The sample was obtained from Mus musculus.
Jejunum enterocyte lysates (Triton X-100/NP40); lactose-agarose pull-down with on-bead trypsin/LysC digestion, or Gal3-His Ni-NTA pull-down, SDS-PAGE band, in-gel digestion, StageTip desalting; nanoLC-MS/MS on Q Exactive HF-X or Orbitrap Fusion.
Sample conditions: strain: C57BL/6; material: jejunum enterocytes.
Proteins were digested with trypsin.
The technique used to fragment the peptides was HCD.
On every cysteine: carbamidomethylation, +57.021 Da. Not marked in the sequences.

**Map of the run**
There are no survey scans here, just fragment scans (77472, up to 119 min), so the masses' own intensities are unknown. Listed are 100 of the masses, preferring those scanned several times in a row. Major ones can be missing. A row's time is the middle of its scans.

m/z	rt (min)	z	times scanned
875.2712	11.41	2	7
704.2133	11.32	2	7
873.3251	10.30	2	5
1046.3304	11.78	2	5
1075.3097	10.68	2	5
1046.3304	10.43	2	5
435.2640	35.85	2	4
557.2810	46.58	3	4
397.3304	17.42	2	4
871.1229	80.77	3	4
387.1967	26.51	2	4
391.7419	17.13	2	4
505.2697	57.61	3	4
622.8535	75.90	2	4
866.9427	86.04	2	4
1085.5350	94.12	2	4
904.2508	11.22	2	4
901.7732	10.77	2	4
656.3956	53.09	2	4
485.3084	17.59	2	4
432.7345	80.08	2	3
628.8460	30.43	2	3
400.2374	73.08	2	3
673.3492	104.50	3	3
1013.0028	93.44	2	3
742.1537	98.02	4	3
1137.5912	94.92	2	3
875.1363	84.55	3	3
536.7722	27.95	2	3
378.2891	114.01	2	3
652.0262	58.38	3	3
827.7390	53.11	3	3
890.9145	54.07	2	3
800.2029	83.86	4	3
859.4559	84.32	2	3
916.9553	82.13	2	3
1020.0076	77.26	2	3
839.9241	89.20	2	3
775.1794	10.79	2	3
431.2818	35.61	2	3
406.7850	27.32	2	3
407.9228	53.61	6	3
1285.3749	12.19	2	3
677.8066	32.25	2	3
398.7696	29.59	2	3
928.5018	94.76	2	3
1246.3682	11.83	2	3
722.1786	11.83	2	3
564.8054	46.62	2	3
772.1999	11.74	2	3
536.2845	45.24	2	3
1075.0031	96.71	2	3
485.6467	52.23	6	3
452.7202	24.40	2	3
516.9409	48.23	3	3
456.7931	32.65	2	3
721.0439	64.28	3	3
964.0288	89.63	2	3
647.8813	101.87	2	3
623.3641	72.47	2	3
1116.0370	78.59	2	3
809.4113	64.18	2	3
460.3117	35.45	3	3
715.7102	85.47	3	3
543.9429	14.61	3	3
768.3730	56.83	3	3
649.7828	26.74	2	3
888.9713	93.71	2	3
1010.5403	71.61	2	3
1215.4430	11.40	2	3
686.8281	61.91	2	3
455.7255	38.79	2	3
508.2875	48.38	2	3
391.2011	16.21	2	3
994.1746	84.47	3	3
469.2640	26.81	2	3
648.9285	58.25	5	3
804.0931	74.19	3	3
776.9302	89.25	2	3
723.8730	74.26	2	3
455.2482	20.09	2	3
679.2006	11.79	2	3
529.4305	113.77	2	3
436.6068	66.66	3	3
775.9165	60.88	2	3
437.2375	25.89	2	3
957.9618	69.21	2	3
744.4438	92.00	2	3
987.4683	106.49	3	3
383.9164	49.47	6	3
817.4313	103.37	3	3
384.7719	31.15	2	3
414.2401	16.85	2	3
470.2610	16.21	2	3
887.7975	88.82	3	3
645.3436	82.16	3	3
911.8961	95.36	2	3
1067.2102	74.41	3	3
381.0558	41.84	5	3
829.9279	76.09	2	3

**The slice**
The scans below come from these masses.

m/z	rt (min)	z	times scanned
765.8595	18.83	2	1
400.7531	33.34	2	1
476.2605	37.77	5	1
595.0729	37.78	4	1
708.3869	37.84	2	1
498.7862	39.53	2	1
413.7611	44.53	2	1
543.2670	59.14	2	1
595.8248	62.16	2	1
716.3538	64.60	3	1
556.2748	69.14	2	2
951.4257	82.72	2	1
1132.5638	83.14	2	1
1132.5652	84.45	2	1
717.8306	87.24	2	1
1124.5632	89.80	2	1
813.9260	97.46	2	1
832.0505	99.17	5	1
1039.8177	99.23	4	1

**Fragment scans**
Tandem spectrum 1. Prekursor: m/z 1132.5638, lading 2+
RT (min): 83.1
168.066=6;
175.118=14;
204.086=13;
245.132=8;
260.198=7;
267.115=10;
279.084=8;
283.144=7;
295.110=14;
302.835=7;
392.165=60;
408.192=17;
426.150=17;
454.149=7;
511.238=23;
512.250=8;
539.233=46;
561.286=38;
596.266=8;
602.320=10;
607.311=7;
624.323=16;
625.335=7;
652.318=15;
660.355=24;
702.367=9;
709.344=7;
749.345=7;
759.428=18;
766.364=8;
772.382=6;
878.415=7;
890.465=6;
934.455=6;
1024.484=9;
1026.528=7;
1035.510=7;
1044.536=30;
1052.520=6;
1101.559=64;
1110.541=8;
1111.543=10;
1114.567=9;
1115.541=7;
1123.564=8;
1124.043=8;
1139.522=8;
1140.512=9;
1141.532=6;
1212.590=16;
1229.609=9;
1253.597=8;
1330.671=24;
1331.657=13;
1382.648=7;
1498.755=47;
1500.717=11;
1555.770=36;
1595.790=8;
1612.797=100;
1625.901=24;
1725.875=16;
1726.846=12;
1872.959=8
Proposed sequence: IMM(+15.99)FIGGPATQGPGMVVGDELK (95%)
Fragment ions: 1612.797 is y17 | 1101.559 is y11 | 392.165 is b3 | 1498.755 is y15 | 539.233 is b4 | 561.286 is y5 | 1555.770 is y16 | 1044.536 is y10 | 660.355 is y6 | 1330.671 is y13 | 511.238 is a4 | 759.428 is y7 | 408.192 is int(M(+15.99)FI) | 426.150 is int(MM(+15.99)F) | 1212.590 is y12-NH3 | 1725.875 is y18 | 624.323 is a5 | 652.318 is b5 | 295.110 is int(M(+15.99)F) | 267.115 is int(M(+15.99)F-CO) | 1229.609 is y12 | 702.367 is b7-CH4SO | 279.084 is int(MM(+15.99)) | 766.364 is b7 | 1123.564 is parent-H2O++ | 245.132 is b2 | 1872.959 is y19 | 1124.043 is parent-NH3++ | 1595.790 is y17-NH3 | 260.198 is y2 | 1035.510 is b10 | 1026.528 is y10-H2O | 709.344 is b6 | 934.455 is b9 | 890.465 is y8

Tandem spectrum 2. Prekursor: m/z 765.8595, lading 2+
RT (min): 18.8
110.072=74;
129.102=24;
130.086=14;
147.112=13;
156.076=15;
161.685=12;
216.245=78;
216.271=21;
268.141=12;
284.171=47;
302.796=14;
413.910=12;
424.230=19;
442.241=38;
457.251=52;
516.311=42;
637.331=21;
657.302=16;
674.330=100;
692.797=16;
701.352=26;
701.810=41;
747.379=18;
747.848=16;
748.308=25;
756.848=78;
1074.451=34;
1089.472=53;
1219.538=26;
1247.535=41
Proposed sequence: ATQRPPYCDGTHK (90%)
Fragment ions: 756.848 is parent-H2O++ | 110.072 is H immonium | 1089.472 is b9 | 457.251 is b4 | 284.171 is y2 | 1247.535 is b11 | 442.241 is y4 | 1074.451 is y9 | 1219.538 is a11 | 129.102 is y1-H2O | 424.230 is y4-H2O | 692.797 is b12++ | 130.086 is y1-NH3 | 147.112 is y1

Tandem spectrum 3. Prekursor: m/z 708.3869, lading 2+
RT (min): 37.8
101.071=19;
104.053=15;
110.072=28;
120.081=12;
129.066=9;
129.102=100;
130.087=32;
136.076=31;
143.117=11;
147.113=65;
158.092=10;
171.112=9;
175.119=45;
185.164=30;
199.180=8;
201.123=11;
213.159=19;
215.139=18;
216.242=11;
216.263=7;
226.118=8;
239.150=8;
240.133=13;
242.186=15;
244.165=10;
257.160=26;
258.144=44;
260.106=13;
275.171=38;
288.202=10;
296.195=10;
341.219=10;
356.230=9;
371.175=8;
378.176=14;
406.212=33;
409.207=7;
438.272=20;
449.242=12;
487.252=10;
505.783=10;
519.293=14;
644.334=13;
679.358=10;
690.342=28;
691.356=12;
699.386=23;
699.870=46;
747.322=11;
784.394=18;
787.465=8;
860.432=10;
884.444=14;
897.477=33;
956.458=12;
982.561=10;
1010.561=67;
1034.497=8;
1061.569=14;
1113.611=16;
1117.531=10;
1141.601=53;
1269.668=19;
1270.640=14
Proposed sequence: ELQRQELLMQK (99%)
Fragment ions: 129.102 is y1-H2O | 1010.561 is b8 | 147.113 is y1 | 1141.601 is b9 | 699.870 is parent-NH3++ | 258.144 is y2-NH3 | 275.171 is y2 | 897.477 is b7 | 406.212 is y3 | 130.087 is y1-NH3 | 257.160 is y2-H2O | 699.386 is parent-H2O++ | 101.071 is Q immonium | 1269.668 is b10 | 215.139 is a2 | 784.394 is b6 | 1113.611 is a9 | 104.053 is M immonium | 519.293 is y4 | 260.106 is int(MQ) | 449.242 is b7++ | 982.561 is a8 | 505.783 is b8++

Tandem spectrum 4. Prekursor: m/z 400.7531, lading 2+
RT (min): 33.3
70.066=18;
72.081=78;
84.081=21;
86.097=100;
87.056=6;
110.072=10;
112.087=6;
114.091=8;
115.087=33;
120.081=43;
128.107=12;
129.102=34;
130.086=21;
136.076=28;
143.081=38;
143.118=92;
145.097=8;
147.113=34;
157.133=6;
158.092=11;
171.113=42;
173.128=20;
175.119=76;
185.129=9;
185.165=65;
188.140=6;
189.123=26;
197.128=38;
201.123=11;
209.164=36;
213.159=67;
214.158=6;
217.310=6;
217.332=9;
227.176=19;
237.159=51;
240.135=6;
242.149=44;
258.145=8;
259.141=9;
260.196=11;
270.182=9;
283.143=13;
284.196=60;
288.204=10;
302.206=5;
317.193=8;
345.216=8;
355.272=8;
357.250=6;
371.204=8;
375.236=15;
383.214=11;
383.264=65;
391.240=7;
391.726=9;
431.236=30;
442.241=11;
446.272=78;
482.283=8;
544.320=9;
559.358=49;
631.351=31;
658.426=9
Proposed sequence: AAVIAVTR (95%)
Fragment ions: 86.097 is L/I immonium | 72.081 is V immonium | 446.272 is y4 | 175.119 is y1 | 383.264 is int(VIAV) | 284.196 is int(AVI) | 559.358 is y5 | 242.149 is b3 | 143.081 is b2 | 115.087 is a2 | 375.236 is y3 | 158.092 is y1-NH3 | 658.426 is y6 | 259.141 is y2-NH3 | 112.087 is R-NH3 immonium | 214.158 is a3

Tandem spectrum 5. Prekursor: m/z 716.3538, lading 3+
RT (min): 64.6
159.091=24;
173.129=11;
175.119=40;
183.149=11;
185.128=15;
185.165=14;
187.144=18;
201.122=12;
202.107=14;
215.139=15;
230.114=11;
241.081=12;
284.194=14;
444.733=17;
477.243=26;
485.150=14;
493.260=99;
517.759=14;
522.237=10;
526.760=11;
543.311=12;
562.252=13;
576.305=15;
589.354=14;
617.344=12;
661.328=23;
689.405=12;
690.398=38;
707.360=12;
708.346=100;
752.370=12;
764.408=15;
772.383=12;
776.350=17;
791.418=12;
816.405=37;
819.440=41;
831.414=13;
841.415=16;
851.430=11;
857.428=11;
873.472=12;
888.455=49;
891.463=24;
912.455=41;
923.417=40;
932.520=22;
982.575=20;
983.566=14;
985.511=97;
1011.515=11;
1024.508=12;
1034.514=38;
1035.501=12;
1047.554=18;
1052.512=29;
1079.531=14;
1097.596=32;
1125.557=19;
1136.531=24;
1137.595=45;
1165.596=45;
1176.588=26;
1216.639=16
Proposed sequence: none found

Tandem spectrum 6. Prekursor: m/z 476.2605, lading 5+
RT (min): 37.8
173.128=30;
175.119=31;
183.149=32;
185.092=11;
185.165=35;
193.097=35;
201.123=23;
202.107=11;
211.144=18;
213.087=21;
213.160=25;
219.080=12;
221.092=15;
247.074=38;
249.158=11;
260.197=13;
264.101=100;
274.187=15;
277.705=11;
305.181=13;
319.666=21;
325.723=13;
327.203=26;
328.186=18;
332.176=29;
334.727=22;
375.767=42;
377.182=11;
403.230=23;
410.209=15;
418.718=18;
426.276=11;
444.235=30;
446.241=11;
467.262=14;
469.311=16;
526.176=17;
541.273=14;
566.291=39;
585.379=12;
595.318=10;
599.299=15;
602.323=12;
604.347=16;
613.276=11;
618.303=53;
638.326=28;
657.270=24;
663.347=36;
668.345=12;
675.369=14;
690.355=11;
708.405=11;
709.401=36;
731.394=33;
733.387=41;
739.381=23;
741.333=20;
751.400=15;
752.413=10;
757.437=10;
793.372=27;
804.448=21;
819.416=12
Proposed sequence: LKQVIPLTEEEKTEHGVAAER (90%)
Fragment ions: 175.119 is y1 | 793.372 is y14++ | 739.381 is y7 | 469.311 is b4 | 599.299 is y16+++ | 602.323 is y6

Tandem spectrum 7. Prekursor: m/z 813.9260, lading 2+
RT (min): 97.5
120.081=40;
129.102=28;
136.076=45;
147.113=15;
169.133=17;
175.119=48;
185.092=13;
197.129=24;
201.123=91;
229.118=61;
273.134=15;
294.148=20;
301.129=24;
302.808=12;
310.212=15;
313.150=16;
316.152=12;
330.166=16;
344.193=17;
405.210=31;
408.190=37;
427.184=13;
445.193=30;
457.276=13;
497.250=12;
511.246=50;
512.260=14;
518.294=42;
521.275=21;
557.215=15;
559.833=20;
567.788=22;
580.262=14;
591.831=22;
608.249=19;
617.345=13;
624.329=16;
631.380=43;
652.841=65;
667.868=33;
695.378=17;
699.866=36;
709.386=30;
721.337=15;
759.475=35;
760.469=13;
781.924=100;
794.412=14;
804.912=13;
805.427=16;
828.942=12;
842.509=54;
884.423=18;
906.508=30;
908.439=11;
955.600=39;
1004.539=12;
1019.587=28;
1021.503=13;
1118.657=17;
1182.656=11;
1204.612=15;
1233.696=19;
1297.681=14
Proposed sequence: DLTDYLM(+15.99)KILTER (99%)
Fragment ions: 781.924 is parent-CH4SO++ | 201.123 is a2 | 229.118 is b2 | 842.509 is y7-CH4SO | 175.119 is y1 | 136.076 is Y immonium | 631.380 is y5 | 518.294 is y4 | 955.600 is y8-CH4SO | 699.866 is y11++ | 759.475 is y6 | 667.868 is y11-CH4SO++ | 405.210 is y3 | 906.508 is y7 | 445.193 is b4 | 1019.587 is y8 | 591.831 is y9++ | 559.833 is y9-CH4SO++ | 1118.657 is y9-CH4SO | 330.166 is b3 | 721.337 is b6 | 1297.681 is y10 | 804.912 is parent-H2O++ | 427.184 is b4-H2O | 1182.656 is y9

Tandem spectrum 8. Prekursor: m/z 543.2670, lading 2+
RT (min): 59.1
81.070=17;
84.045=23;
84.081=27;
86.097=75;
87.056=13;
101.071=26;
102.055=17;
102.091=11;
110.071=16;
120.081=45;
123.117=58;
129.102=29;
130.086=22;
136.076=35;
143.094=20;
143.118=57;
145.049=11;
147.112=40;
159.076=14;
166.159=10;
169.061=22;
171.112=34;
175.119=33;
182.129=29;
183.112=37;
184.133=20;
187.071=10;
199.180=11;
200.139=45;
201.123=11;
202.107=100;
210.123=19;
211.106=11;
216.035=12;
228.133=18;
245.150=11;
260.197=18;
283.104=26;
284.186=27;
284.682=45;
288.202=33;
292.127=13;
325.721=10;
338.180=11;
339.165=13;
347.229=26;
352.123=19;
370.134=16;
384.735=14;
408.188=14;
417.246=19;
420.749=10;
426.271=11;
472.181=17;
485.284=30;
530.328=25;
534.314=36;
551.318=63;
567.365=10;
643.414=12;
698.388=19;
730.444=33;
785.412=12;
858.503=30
Proposed sequence: EGNSFGFSLK (99%)
Fragment ions: 86.097 is L/I immonium | 551.318 is y5 | 120.081 is F immonium | 147.112 is y1 | 129.102 is y1-H2O | 84.081 is K-NH3 immonium | 283.104 is b3-H2O | 347.229 is y3 | 84.045 is E-H2O immonium | 169.061 is b2-H2O | 130.086 is y1-NH3 | 698.388 is y6 | 260.197 is y2 | 102.055 is a1 | 370.134 is b4-H2O | 159.076 is a2 | 87.056 is N immonium | 292.127 is int(SFG) | 785.412 is y7 | 187.071 is b2
Likely interfering peptide: QVQSLLELR, 2+, precursor 543.32. Ions: 175.119 is y1 | 228.133 is b2 | 288.202 is y2 | 417.246 is y3 | 530.328 is y4 | 643.414 is y5 | 730.444 is y6 | 858.503 is y7

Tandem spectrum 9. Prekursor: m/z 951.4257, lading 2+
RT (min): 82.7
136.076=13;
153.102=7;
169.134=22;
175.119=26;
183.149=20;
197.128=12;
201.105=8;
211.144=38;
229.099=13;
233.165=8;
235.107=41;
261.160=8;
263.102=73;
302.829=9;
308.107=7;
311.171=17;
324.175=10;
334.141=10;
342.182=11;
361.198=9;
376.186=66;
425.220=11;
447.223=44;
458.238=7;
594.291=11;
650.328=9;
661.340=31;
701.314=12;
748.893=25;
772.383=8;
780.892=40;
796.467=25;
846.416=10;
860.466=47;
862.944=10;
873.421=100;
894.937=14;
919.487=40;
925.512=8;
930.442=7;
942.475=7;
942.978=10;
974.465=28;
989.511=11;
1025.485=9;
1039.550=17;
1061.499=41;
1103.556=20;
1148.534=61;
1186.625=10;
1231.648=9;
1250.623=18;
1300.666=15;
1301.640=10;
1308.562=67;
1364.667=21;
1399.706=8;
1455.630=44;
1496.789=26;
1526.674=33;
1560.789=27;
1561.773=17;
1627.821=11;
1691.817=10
Proposed sequence: DFIAFCSSTPDNVSWR (99%)
Fragment ions: 873.421 is y7 | 263.102 is b2 | 1308.562 is y11 | 376.186 is b3 | 1148.534 is y10 | 1455.630 is y12 | 447.223 is b4 | 235.107 is a2 | 1061.499 is y9 | 1526.674 is y13 | 661.340 is y5 | 974.465 is y8 | 175.119 is y1 | 594.291 is b5 | 361.198 is y2 | 261.160 is int(FI) | 233.165 is int(FI-CO) | 308.107 is int(FC)
Likely interfering peptide: IPMPVNFNEPLSM(+15.99)LQR, 2+, precursor 951.48. Ions: 211.144 is b2 | 342.182 is b3 | 650.328 is y5 | 860.466 is y7 | 989.511 is y8 | 1103.556 is y9 | 1250.623 is y10 | 1364.667 is y11 | 1560.789 is y13 | 1691.817 is y14

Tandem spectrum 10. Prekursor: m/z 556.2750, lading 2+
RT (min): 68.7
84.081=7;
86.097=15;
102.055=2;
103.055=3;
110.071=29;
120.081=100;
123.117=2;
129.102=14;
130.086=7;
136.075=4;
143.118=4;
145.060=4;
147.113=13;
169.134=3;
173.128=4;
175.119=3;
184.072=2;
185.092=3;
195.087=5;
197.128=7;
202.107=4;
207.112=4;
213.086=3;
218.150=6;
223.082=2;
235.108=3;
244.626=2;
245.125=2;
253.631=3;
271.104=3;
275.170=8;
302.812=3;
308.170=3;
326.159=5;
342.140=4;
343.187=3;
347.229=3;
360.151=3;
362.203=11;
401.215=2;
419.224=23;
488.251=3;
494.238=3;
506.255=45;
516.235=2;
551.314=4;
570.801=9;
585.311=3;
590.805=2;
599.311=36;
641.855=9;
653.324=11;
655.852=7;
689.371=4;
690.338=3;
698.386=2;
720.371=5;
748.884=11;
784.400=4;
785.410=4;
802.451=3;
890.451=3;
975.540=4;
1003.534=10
Compared with scan 8, this peptide measures about 26.02 Da heavier. The peaks in common include scan 8's y1, y3, y5, y6 and y7. Moved by the same mass: scan 8's b2 to 213.086.
Proposed sequence: (+26.02)-EGNSFGFSLK (70%) / none of these (30%)
Fragment ions: 120.081 is F immonium | 86.097 is L/I immonium | 129.102 is y1-H2O | 147.113 is y1 | 84.081 is K-NH3 immonium | 130.086 is y1-NH3 | 551.314 is y5 | 785.410 is y7 | 213.086 is b2 | 185.092 is a2 | 347.229 is y3 | 698.386 is y6 | 102.055 is E immonium

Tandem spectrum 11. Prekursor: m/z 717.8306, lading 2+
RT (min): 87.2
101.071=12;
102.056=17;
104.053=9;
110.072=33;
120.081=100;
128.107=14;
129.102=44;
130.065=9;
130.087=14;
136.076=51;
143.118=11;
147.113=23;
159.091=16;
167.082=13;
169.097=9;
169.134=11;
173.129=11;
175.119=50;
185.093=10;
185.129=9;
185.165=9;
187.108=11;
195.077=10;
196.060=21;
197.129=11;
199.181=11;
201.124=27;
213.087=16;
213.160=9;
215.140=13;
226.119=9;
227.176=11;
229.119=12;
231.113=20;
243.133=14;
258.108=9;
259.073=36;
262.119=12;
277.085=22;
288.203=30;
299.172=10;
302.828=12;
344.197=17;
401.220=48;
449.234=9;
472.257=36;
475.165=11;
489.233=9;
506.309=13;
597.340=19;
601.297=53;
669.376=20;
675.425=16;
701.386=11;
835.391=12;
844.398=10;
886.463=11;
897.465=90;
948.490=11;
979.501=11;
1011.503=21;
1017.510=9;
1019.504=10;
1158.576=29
Proposed sequence: EM(+15.99)FNPMYALFR (98%)
Fragment ions: 120.081 is F immonium | 897.465 is y7 | 136.076 is Y immonium | 175.119 is y1 | 259.073 is b2-H2O | 1158.576 is y9 | 277.085 is b2 | 1011.503 is y8 | 669.376 is y5 | 102.056 is a1 | 213.087 is b2-CH4SO | 506.309 is y4 | 104.053 is M immonium | 449.234 is y7++

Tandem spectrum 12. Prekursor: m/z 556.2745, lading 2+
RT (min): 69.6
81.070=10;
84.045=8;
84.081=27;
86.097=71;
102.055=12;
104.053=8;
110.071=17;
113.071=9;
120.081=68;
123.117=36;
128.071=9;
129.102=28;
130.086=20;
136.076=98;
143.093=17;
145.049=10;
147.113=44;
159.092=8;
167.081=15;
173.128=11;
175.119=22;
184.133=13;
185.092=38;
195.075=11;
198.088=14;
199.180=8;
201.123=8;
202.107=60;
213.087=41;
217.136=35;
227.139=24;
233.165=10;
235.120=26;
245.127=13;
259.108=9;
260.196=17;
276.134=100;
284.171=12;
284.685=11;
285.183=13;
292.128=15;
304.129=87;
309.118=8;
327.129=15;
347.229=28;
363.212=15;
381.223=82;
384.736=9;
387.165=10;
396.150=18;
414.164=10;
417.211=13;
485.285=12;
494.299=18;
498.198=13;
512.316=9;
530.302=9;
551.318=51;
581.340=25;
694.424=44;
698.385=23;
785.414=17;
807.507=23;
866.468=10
Compared with scan 8, this peptide measures about 26.01 Da heavier. The peaks in common include scan 8's y1, y2, y3, y5, y6 and y7. Moved by the same mass: that scan's b2 to 213.087.
Proposed sequence: (+26.02)-EGNSFGFSLK (85%) / none of these (15%)
Fragment ions: 86.097 is L/I immonium | 120.081 is F immonium | 551.318 is y5 | 147.113 is y1 | 213.087 is b2 | 185.092 is a2 | 347.229 is y3 | 129.102 is y1-H2O | 84.081 is K-NH3 immonium | 698.385 is y6 | 130.086 is y1-NH3 | 396.150 is b4-H2O | 494.299 is y4 | 785.414 is y7 | 260.196 is y2 | 327.129 is b3 | 292.128 is int(SFG) | 102.055 is E immonium | 195.075 is b2-H2O | 414.164 is b4 | 128.071 is a1 | 309.118 is b3-H2O | 84.045 is E-H2O immonium

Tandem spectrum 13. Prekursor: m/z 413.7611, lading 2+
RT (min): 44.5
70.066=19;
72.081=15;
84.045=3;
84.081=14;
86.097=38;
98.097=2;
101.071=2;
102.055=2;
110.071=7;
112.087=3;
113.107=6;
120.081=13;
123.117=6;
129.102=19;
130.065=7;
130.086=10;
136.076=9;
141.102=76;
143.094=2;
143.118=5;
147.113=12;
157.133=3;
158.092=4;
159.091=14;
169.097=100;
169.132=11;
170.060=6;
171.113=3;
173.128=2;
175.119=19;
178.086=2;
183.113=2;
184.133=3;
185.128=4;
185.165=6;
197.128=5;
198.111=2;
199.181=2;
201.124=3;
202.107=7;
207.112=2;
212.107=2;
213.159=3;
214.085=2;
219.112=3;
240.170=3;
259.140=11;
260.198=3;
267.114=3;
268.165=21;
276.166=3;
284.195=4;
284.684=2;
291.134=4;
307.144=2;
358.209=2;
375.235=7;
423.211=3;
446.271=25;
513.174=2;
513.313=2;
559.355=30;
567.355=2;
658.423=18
Against scan 4, the neutral mass is about 26.02 Da heavier. The peaks in common include that scan's y1, y3, y4, y5 and y6. Moved by the same mass: scan 4's b2 to 169.097, b3 to 268.165.
Proposed sequence: (+26.02)-AAVIAVTR (85%) / none of these (15%)
Fragment ions: 169.097 is b2 | 141.102 is a2 | 86.097 is L/I immonium | 559.355 is y5 | 446.271 is y4 | 268.165 is b3 | 175.119 is y1 | 70.066 is a1 | 658.423 is y6 | 72.081 is V immonium | 259.140 is y2-NH3 | 375.235 is y3 | 185.165 is int(VI-CO) | 143.118 is int(AV-CO) | 284.195 is int(AVI) | 185.128 is int(IA) | 158.092 is y1-NH3 | 240.170 is a3 | 171.113 is int(AV) | 201.124 is int(VT) | 276.166 is y2 | 213.159 is int(VI) | 157.133 is int(IA-CO) | 112.087 is R-NH3 immonium | 173.128 is int(VT-CO) | 183.113 is int(VT-H2O) | 358.209 is y3-NH3

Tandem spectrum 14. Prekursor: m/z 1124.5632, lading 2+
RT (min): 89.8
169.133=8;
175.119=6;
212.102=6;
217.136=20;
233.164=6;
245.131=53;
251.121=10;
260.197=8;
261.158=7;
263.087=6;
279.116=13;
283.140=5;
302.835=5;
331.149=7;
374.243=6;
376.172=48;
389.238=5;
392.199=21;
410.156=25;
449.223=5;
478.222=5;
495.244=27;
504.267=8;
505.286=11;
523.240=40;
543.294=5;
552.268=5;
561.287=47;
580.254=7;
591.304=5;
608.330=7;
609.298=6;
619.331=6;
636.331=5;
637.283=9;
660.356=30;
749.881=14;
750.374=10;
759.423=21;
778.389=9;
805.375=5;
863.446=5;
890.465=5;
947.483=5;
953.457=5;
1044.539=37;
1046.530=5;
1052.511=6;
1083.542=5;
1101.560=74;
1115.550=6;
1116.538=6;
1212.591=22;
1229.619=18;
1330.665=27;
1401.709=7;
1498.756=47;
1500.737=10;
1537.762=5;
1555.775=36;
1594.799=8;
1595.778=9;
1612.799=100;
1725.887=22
Against scan 1, the neutral mass is about 16.00 Da lighter. Shared peaks include scan 1's y10, y11, y12, y13, y15, y16, y17 and y18. Moved by the same mass: scan 1's b3 to 376.172, b4 to 523.240, b7 to 750.374.
Proposed sequence: IMMFIGGPATQGPGMVVGDELK (99%)
Fragment ions: 1612.799 is y17 | 1101.560 is y11 | 245.131 is b2 | 376.172 is b3 | 1498.756 is y15 | 561.287 is y5 | 523.240 is b4 | 1044.539 is y10 | 1555.775 is y16 | 660.356 is y6 | 495.244 is a4 | 1330.665 is y13 | 410.156 is int(MMF) | 1212.591 is y12-NH3 | 1725.887 is y18 | 392.199 is int(MFI) | 759.423 is y7 | 217.136 is a2 | 1229.619 is y12 | 749.881 is y15++ | 279.116 is int(MF) | 251.121 is int(MF-CO) | 750.374 is b7 | 778.389 is y16++ | 1595.778 is y17-NH3 | 1594.799 is y17-H2O | 260.197 is y2 | 504.267 is y4 | 1401.709 is y14 | 261.158 is int(FI) | 233.164 is int(FI-CO) | 263.087 is int(MM) | 212.102 is int(GGP) | 1115.550 is parent-H2O++ | 283.140 is int(QGP) | 389.238 is y3 | 947.483 is y9 | 1083.542 is y11-H2O | 449.223 is int(MFIG) | 863.446 is y18++ | 890.465 is y8 | 1537.762 is y16-H2O

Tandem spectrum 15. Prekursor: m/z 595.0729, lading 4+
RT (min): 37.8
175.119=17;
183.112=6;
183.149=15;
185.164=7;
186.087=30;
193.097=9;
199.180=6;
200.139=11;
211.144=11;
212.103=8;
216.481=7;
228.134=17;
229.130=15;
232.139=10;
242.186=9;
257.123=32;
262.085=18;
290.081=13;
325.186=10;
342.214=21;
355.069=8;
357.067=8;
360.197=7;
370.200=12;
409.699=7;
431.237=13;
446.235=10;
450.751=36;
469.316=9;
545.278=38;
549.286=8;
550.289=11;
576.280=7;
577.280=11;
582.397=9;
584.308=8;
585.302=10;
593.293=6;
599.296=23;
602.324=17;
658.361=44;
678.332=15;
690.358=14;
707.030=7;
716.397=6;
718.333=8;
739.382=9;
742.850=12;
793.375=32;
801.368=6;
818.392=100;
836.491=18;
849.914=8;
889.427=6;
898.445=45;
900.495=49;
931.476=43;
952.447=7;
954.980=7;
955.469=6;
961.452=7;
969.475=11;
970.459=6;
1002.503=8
The same neutral mass as scan 6, at another charge and at about the same time. The peaks in common include scan 6's b4, y1, y6, y7, y14++ and y16+++.
Proposed sequence: LKQVIPLTEEEKTEHGVAAER (99%)
Fragment ions: 898.445 is y16++ | 793.375 is y14++ | 599.296 is y16+++ | 602.324 is y6 | 175.119 is y1 | 228.134 is int(GVA) | 678.332 is y12++ | 370.200 is y7++ | 742.850 is y13++ | 969.475 is y9 | 446.235 is y4 | 585.302 is y6-NH3 | 739.382 is y7 | 242.186 is b2 | 582.397 is b5 | 469.316 is b4 | 849.914 is y15++ | 549.286 is y10++ | 584.308 is y6-H2O | 952.447 is y9-NH3 | 954.980 is y17++ | 889.427 is y16-H2O++
Likely interfering peptide: GGAALCLNAQGR, 2+, precursor 594.30. Ions: 186.087 is b3 | 232.139 is y2 | 257.123 is b4 | 360.197 is y3 | 431.237 is y4 | 545.278 is y5 | 658.361 is y6 | 818.392 is y7 | 931.476 is y8

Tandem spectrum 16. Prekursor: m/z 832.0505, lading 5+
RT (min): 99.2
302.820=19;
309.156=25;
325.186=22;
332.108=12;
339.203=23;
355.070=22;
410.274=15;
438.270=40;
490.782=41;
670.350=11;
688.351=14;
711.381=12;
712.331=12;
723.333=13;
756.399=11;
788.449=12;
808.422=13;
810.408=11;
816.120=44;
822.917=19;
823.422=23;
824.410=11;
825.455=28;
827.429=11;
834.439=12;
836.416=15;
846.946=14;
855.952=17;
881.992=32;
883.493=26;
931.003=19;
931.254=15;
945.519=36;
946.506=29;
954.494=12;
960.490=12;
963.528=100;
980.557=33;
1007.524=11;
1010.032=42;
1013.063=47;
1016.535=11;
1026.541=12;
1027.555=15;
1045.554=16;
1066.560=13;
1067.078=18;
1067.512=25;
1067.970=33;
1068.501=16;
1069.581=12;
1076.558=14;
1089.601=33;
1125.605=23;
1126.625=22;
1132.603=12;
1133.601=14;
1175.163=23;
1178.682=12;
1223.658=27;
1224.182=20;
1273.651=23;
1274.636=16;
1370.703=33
Proposed sequence: VPQLPGFSWIKPCLSPPNIVYIGLRDVEPPEHFILK (90%)
Fragment ions: 963.528 is y16++ | 1013.063 is y17++ | 816.120 is y21+++ | 1010.032 is b18++ | 490.782 is y8++ | 438.270 is b4 | 980.557 is y8 | 881.992 is y15++ | 825.455 is y14++ | 1223.658 is y21++ | 883.493 is y7 | 309.156 is int(PPN) | 1175.163 is y20++ | 339.203 is int(PQL) | 1125.605 is b10 | 325.186 is b3 | 1126.625 is y19++ | 855.952 is b15++ | 410.274 is a4 | 846.946 is b15-H2O++ | 1066.560 is b19++ | 808.422 is b8-H2O

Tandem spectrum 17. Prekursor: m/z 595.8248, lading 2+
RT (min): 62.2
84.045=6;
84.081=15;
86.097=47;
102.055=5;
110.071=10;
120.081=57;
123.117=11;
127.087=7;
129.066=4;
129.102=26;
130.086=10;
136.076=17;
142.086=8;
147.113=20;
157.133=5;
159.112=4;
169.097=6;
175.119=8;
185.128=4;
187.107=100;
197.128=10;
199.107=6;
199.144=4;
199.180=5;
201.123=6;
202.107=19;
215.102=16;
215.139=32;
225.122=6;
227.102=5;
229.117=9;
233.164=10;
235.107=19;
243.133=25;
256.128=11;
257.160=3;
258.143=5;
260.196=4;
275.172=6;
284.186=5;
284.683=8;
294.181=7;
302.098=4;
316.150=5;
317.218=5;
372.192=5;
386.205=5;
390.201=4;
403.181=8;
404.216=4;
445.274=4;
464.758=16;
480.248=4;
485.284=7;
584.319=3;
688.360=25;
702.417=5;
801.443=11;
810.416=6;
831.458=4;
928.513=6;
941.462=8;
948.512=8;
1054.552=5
Proposed sequence: ELFLGNIEQK (99%)
Fragment ions: 120.081 is F immonium | 86.097 is L/I immonium | 215.139 is a2 | 129.102 is y1-H2O | 688.360 is y6 | 243.133 is b2 | 147.113 is y1 | 84.081 is K-NH3 immonium | 801.443 is y7 | 130.086 is y1-NH3 | 948.512 is y8 | 275.172 is y2 | 225.122 is b2-H2O | 84.045 is E-H2O immonium | 386.205 is y3-H2O | 102.055 is a1 | 372.192 is b3-H2O | 258.143 is y2-NH3 | 404.216 is y3 | 390.201 is b3 | 257.160 is y2-H2O
Likely interfering peptide: DVSSVELLMNNHQGIK, 3+, precursor 595.31. Ions: 215.102 is b2 | 260.196 is y2 | 317.218 is y3 | 445.274 is y4 | 810.416 is y7 | 941.462 is y8

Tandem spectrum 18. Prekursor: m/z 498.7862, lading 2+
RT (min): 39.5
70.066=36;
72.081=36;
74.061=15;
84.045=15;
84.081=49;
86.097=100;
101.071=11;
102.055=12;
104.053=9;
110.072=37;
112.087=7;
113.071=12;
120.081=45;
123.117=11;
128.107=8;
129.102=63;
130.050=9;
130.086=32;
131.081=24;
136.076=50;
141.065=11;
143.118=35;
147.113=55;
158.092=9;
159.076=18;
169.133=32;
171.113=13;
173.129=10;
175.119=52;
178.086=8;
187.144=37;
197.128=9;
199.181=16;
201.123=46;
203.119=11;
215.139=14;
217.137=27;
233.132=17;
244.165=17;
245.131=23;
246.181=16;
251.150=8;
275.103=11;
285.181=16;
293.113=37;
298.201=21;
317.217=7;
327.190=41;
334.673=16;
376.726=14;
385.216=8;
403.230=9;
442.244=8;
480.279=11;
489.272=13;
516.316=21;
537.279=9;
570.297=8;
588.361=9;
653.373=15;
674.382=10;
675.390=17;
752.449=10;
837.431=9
Proposed sequence: LMVHLVER (99%)
Fragment ions: 86.097 is L/I immonium | 175.119 is y1 | 327.190 is y5++ | 110.072 is H immonium | 72.081 is V immonium | 217.137 is a2 | 245.131 is b2 | 516.316 is y4 | 653.373 is y5 | 84.045 is E-H2O immonium | 376.726 is y6++ | 102.055 is E immonium | 752.449 is y6 | 403.230 is y3 | 104.053 is M immonium | 158.092 is y1-NH3 | 442.244 is y7++ | 385.216 is y3-H2O | 112.087 is R-NH3 immonium

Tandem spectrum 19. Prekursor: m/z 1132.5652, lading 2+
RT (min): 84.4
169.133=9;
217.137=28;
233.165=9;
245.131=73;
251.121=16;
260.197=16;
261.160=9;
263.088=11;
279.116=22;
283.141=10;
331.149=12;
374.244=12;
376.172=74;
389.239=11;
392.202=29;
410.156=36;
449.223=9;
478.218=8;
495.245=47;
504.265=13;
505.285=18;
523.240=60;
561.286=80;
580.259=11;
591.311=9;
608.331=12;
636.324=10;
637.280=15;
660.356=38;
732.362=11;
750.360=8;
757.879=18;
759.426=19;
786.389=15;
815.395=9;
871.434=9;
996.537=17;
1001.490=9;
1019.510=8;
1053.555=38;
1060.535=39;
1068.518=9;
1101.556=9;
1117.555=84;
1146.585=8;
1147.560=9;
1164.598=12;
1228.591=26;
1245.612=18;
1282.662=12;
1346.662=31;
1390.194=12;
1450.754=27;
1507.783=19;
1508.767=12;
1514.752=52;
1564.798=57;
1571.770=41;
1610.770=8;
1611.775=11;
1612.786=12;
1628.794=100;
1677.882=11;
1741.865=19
Same precursor as scan 1. A modification may sit on another residue here, which would move the fragments between the two sites. The peaks in common include scan 1's b2, y2, y5, y6 and y7.
Proposed sequence: IMMFIGGPATQGPGM(+15.99)VVGDELK (99%)
Fragment ions: 1628.794 is y17 | 1117.555 is y11 | 561.286 is y5 | 376.172 is b3 | 245.131 is b2 | 523.240 is b4 | 1564.798 is y17-CH4SO | 1514.752 is y15 | 495.245 is a4 | 1571.770 is y16 | 1060.535 is y10 | 660.356 is y6 | 1053.555 is y11-CH4SO | 410.156 is int(MMF) | 1346.662 is y13 | 392.202 is int(MFI) | 217.137 is a2 | 1450.754 is y15-CH4SO | 1228.591 is y12-NH3 | 279.116 is int(MF) | 1507.783 is y16-CH4SO | 759.426 is y7 | 1741.865 is y18 | 1245.612 is y12 | 757.879 is y15++ | 996.537 is y10-CH4SO | 251.121 is int(MF-CO) | 260.197 is y2 | 786.389 is y16++ | 504.265 is y4 | 608.331 is a5 | 1282.662 is y13-CH4SO | 1612.786 is y17-NH3 iso1 | 263.088 is int(MM) | 389.239 is y3 | 1677.882 is y18-CH4SO | 1611.775 is y17-NH3 | 732.362 is b7-H2O | 636.324 is b5 | 283.141 is int(QGP) | 1147.560 is b11 | 233.165 is int(FI-CO) | 1001.490 is b10-H2O | 261.160 is int(FI) | 449.223 is int(MFIG) | 871.434 is y18++ | 1610.770 is y17-H2O | 1019.510 is b10 | 750.360 is b7

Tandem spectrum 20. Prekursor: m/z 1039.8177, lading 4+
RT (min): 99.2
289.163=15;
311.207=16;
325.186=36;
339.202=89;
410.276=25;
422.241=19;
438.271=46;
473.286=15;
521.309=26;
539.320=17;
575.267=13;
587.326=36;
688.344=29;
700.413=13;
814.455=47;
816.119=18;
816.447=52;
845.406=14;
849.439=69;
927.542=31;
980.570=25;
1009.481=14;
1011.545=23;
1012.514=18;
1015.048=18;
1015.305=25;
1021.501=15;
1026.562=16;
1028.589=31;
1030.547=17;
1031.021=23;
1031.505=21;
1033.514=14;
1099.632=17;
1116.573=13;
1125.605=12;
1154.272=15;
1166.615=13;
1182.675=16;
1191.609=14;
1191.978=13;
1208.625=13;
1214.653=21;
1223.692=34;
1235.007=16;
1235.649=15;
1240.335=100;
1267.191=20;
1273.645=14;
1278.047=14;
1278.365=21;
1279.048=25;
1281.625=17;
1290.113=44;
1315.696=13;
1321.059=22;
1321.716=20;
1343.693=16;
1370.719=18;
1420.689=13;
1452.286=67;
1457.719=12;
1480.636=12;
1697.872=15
Same neutral mass as scan 16, in a different charge state and at about the same time. Shared peaks include that scan's b3, b4, b10, y8 and y21+++.
Proposed sequence: VPQLPGFSWIKPCLSPPNIVYIGLRDVEPPEHFILK (60%) / none of these (40%)
Fragment ions: 1240.335 is y32+++ | 339.202 is int(PQL) | 1452.286 is y25++ | 816.447 is y14-H2O++ | 438.271 is b4 | 325.186 is b3 | 1223.692 is y21++ | 688.344 is int(PGFSWI) | 521.309 is int(PPNIV) | 410.276 is a4 | 1015.305 is y35++++ iso1 | 980.570 is y8 | 1214.653 is y21-H2O++ | 1267.191 is y22++ | 422.241 is int(PPNI) | 816.119 is y21+++ | 1015.048 is y35++++ | 1012.514 is b9 | 1278.047 is y33+++ | 1125.605 is b10
Likely interfering peptide: TVPAAVPGICFLSGGMSEEDATLNLNAINR, 3+, precursor 1039.85. Ions: 289.163 is y2 | 473.286 is y4 | 539.320 is b6 | 587.326 is y5 | 700.413 is y6 | 814.455 is y7 | 927.542 is y8 | 1028.589 is y9 | 1343.693 is y12 | 1370.719 is b14

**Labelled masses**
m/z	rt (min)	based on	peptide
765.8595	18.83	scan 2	ATQRPPYCDGTHK
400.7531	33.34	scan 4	AAVIAVTR
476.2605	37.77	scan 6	LKQVIPLTEEEKTEHGVAAER
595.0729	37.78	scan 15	LKQVIPLTEEEKTEHGVAAER
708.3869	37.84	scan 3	ELQRQELLMQK
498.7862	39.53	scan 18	LMVHLVER
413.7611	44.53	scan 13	(+26.02)-AAVIAVTR
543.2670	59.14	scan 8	EGNSFGFSLK
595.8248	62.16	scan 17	ELFLGNIEQK
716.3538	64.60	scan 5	unknown
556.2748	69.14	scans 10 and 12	(+26.02)-EGNSFGFSLK
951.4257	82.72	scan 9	DFIAFCSSTPDNVSWR
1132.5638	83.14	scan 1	IMM(+15.99)FIGGPATQGPGMVVGDELK
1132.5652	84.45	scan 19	IMMFIGGPATQGPGM(+15.99)VVGDELK
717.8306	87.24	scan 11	EM(+15.99)FNPMYALFR
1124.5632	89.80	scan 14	IMMFIGGPATQGPGMVVGDELK
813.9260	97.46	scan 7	DLTDYLM(+15.99)KILTER
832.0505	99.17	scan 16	VPQLPGFSWIKPCLSPPNIVYIGLRDVEPPEHFILK
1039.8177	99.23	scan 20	VPQLPGFSWIKPCLSPPNIVYIGLRDVEPPEHFILK (uncertain)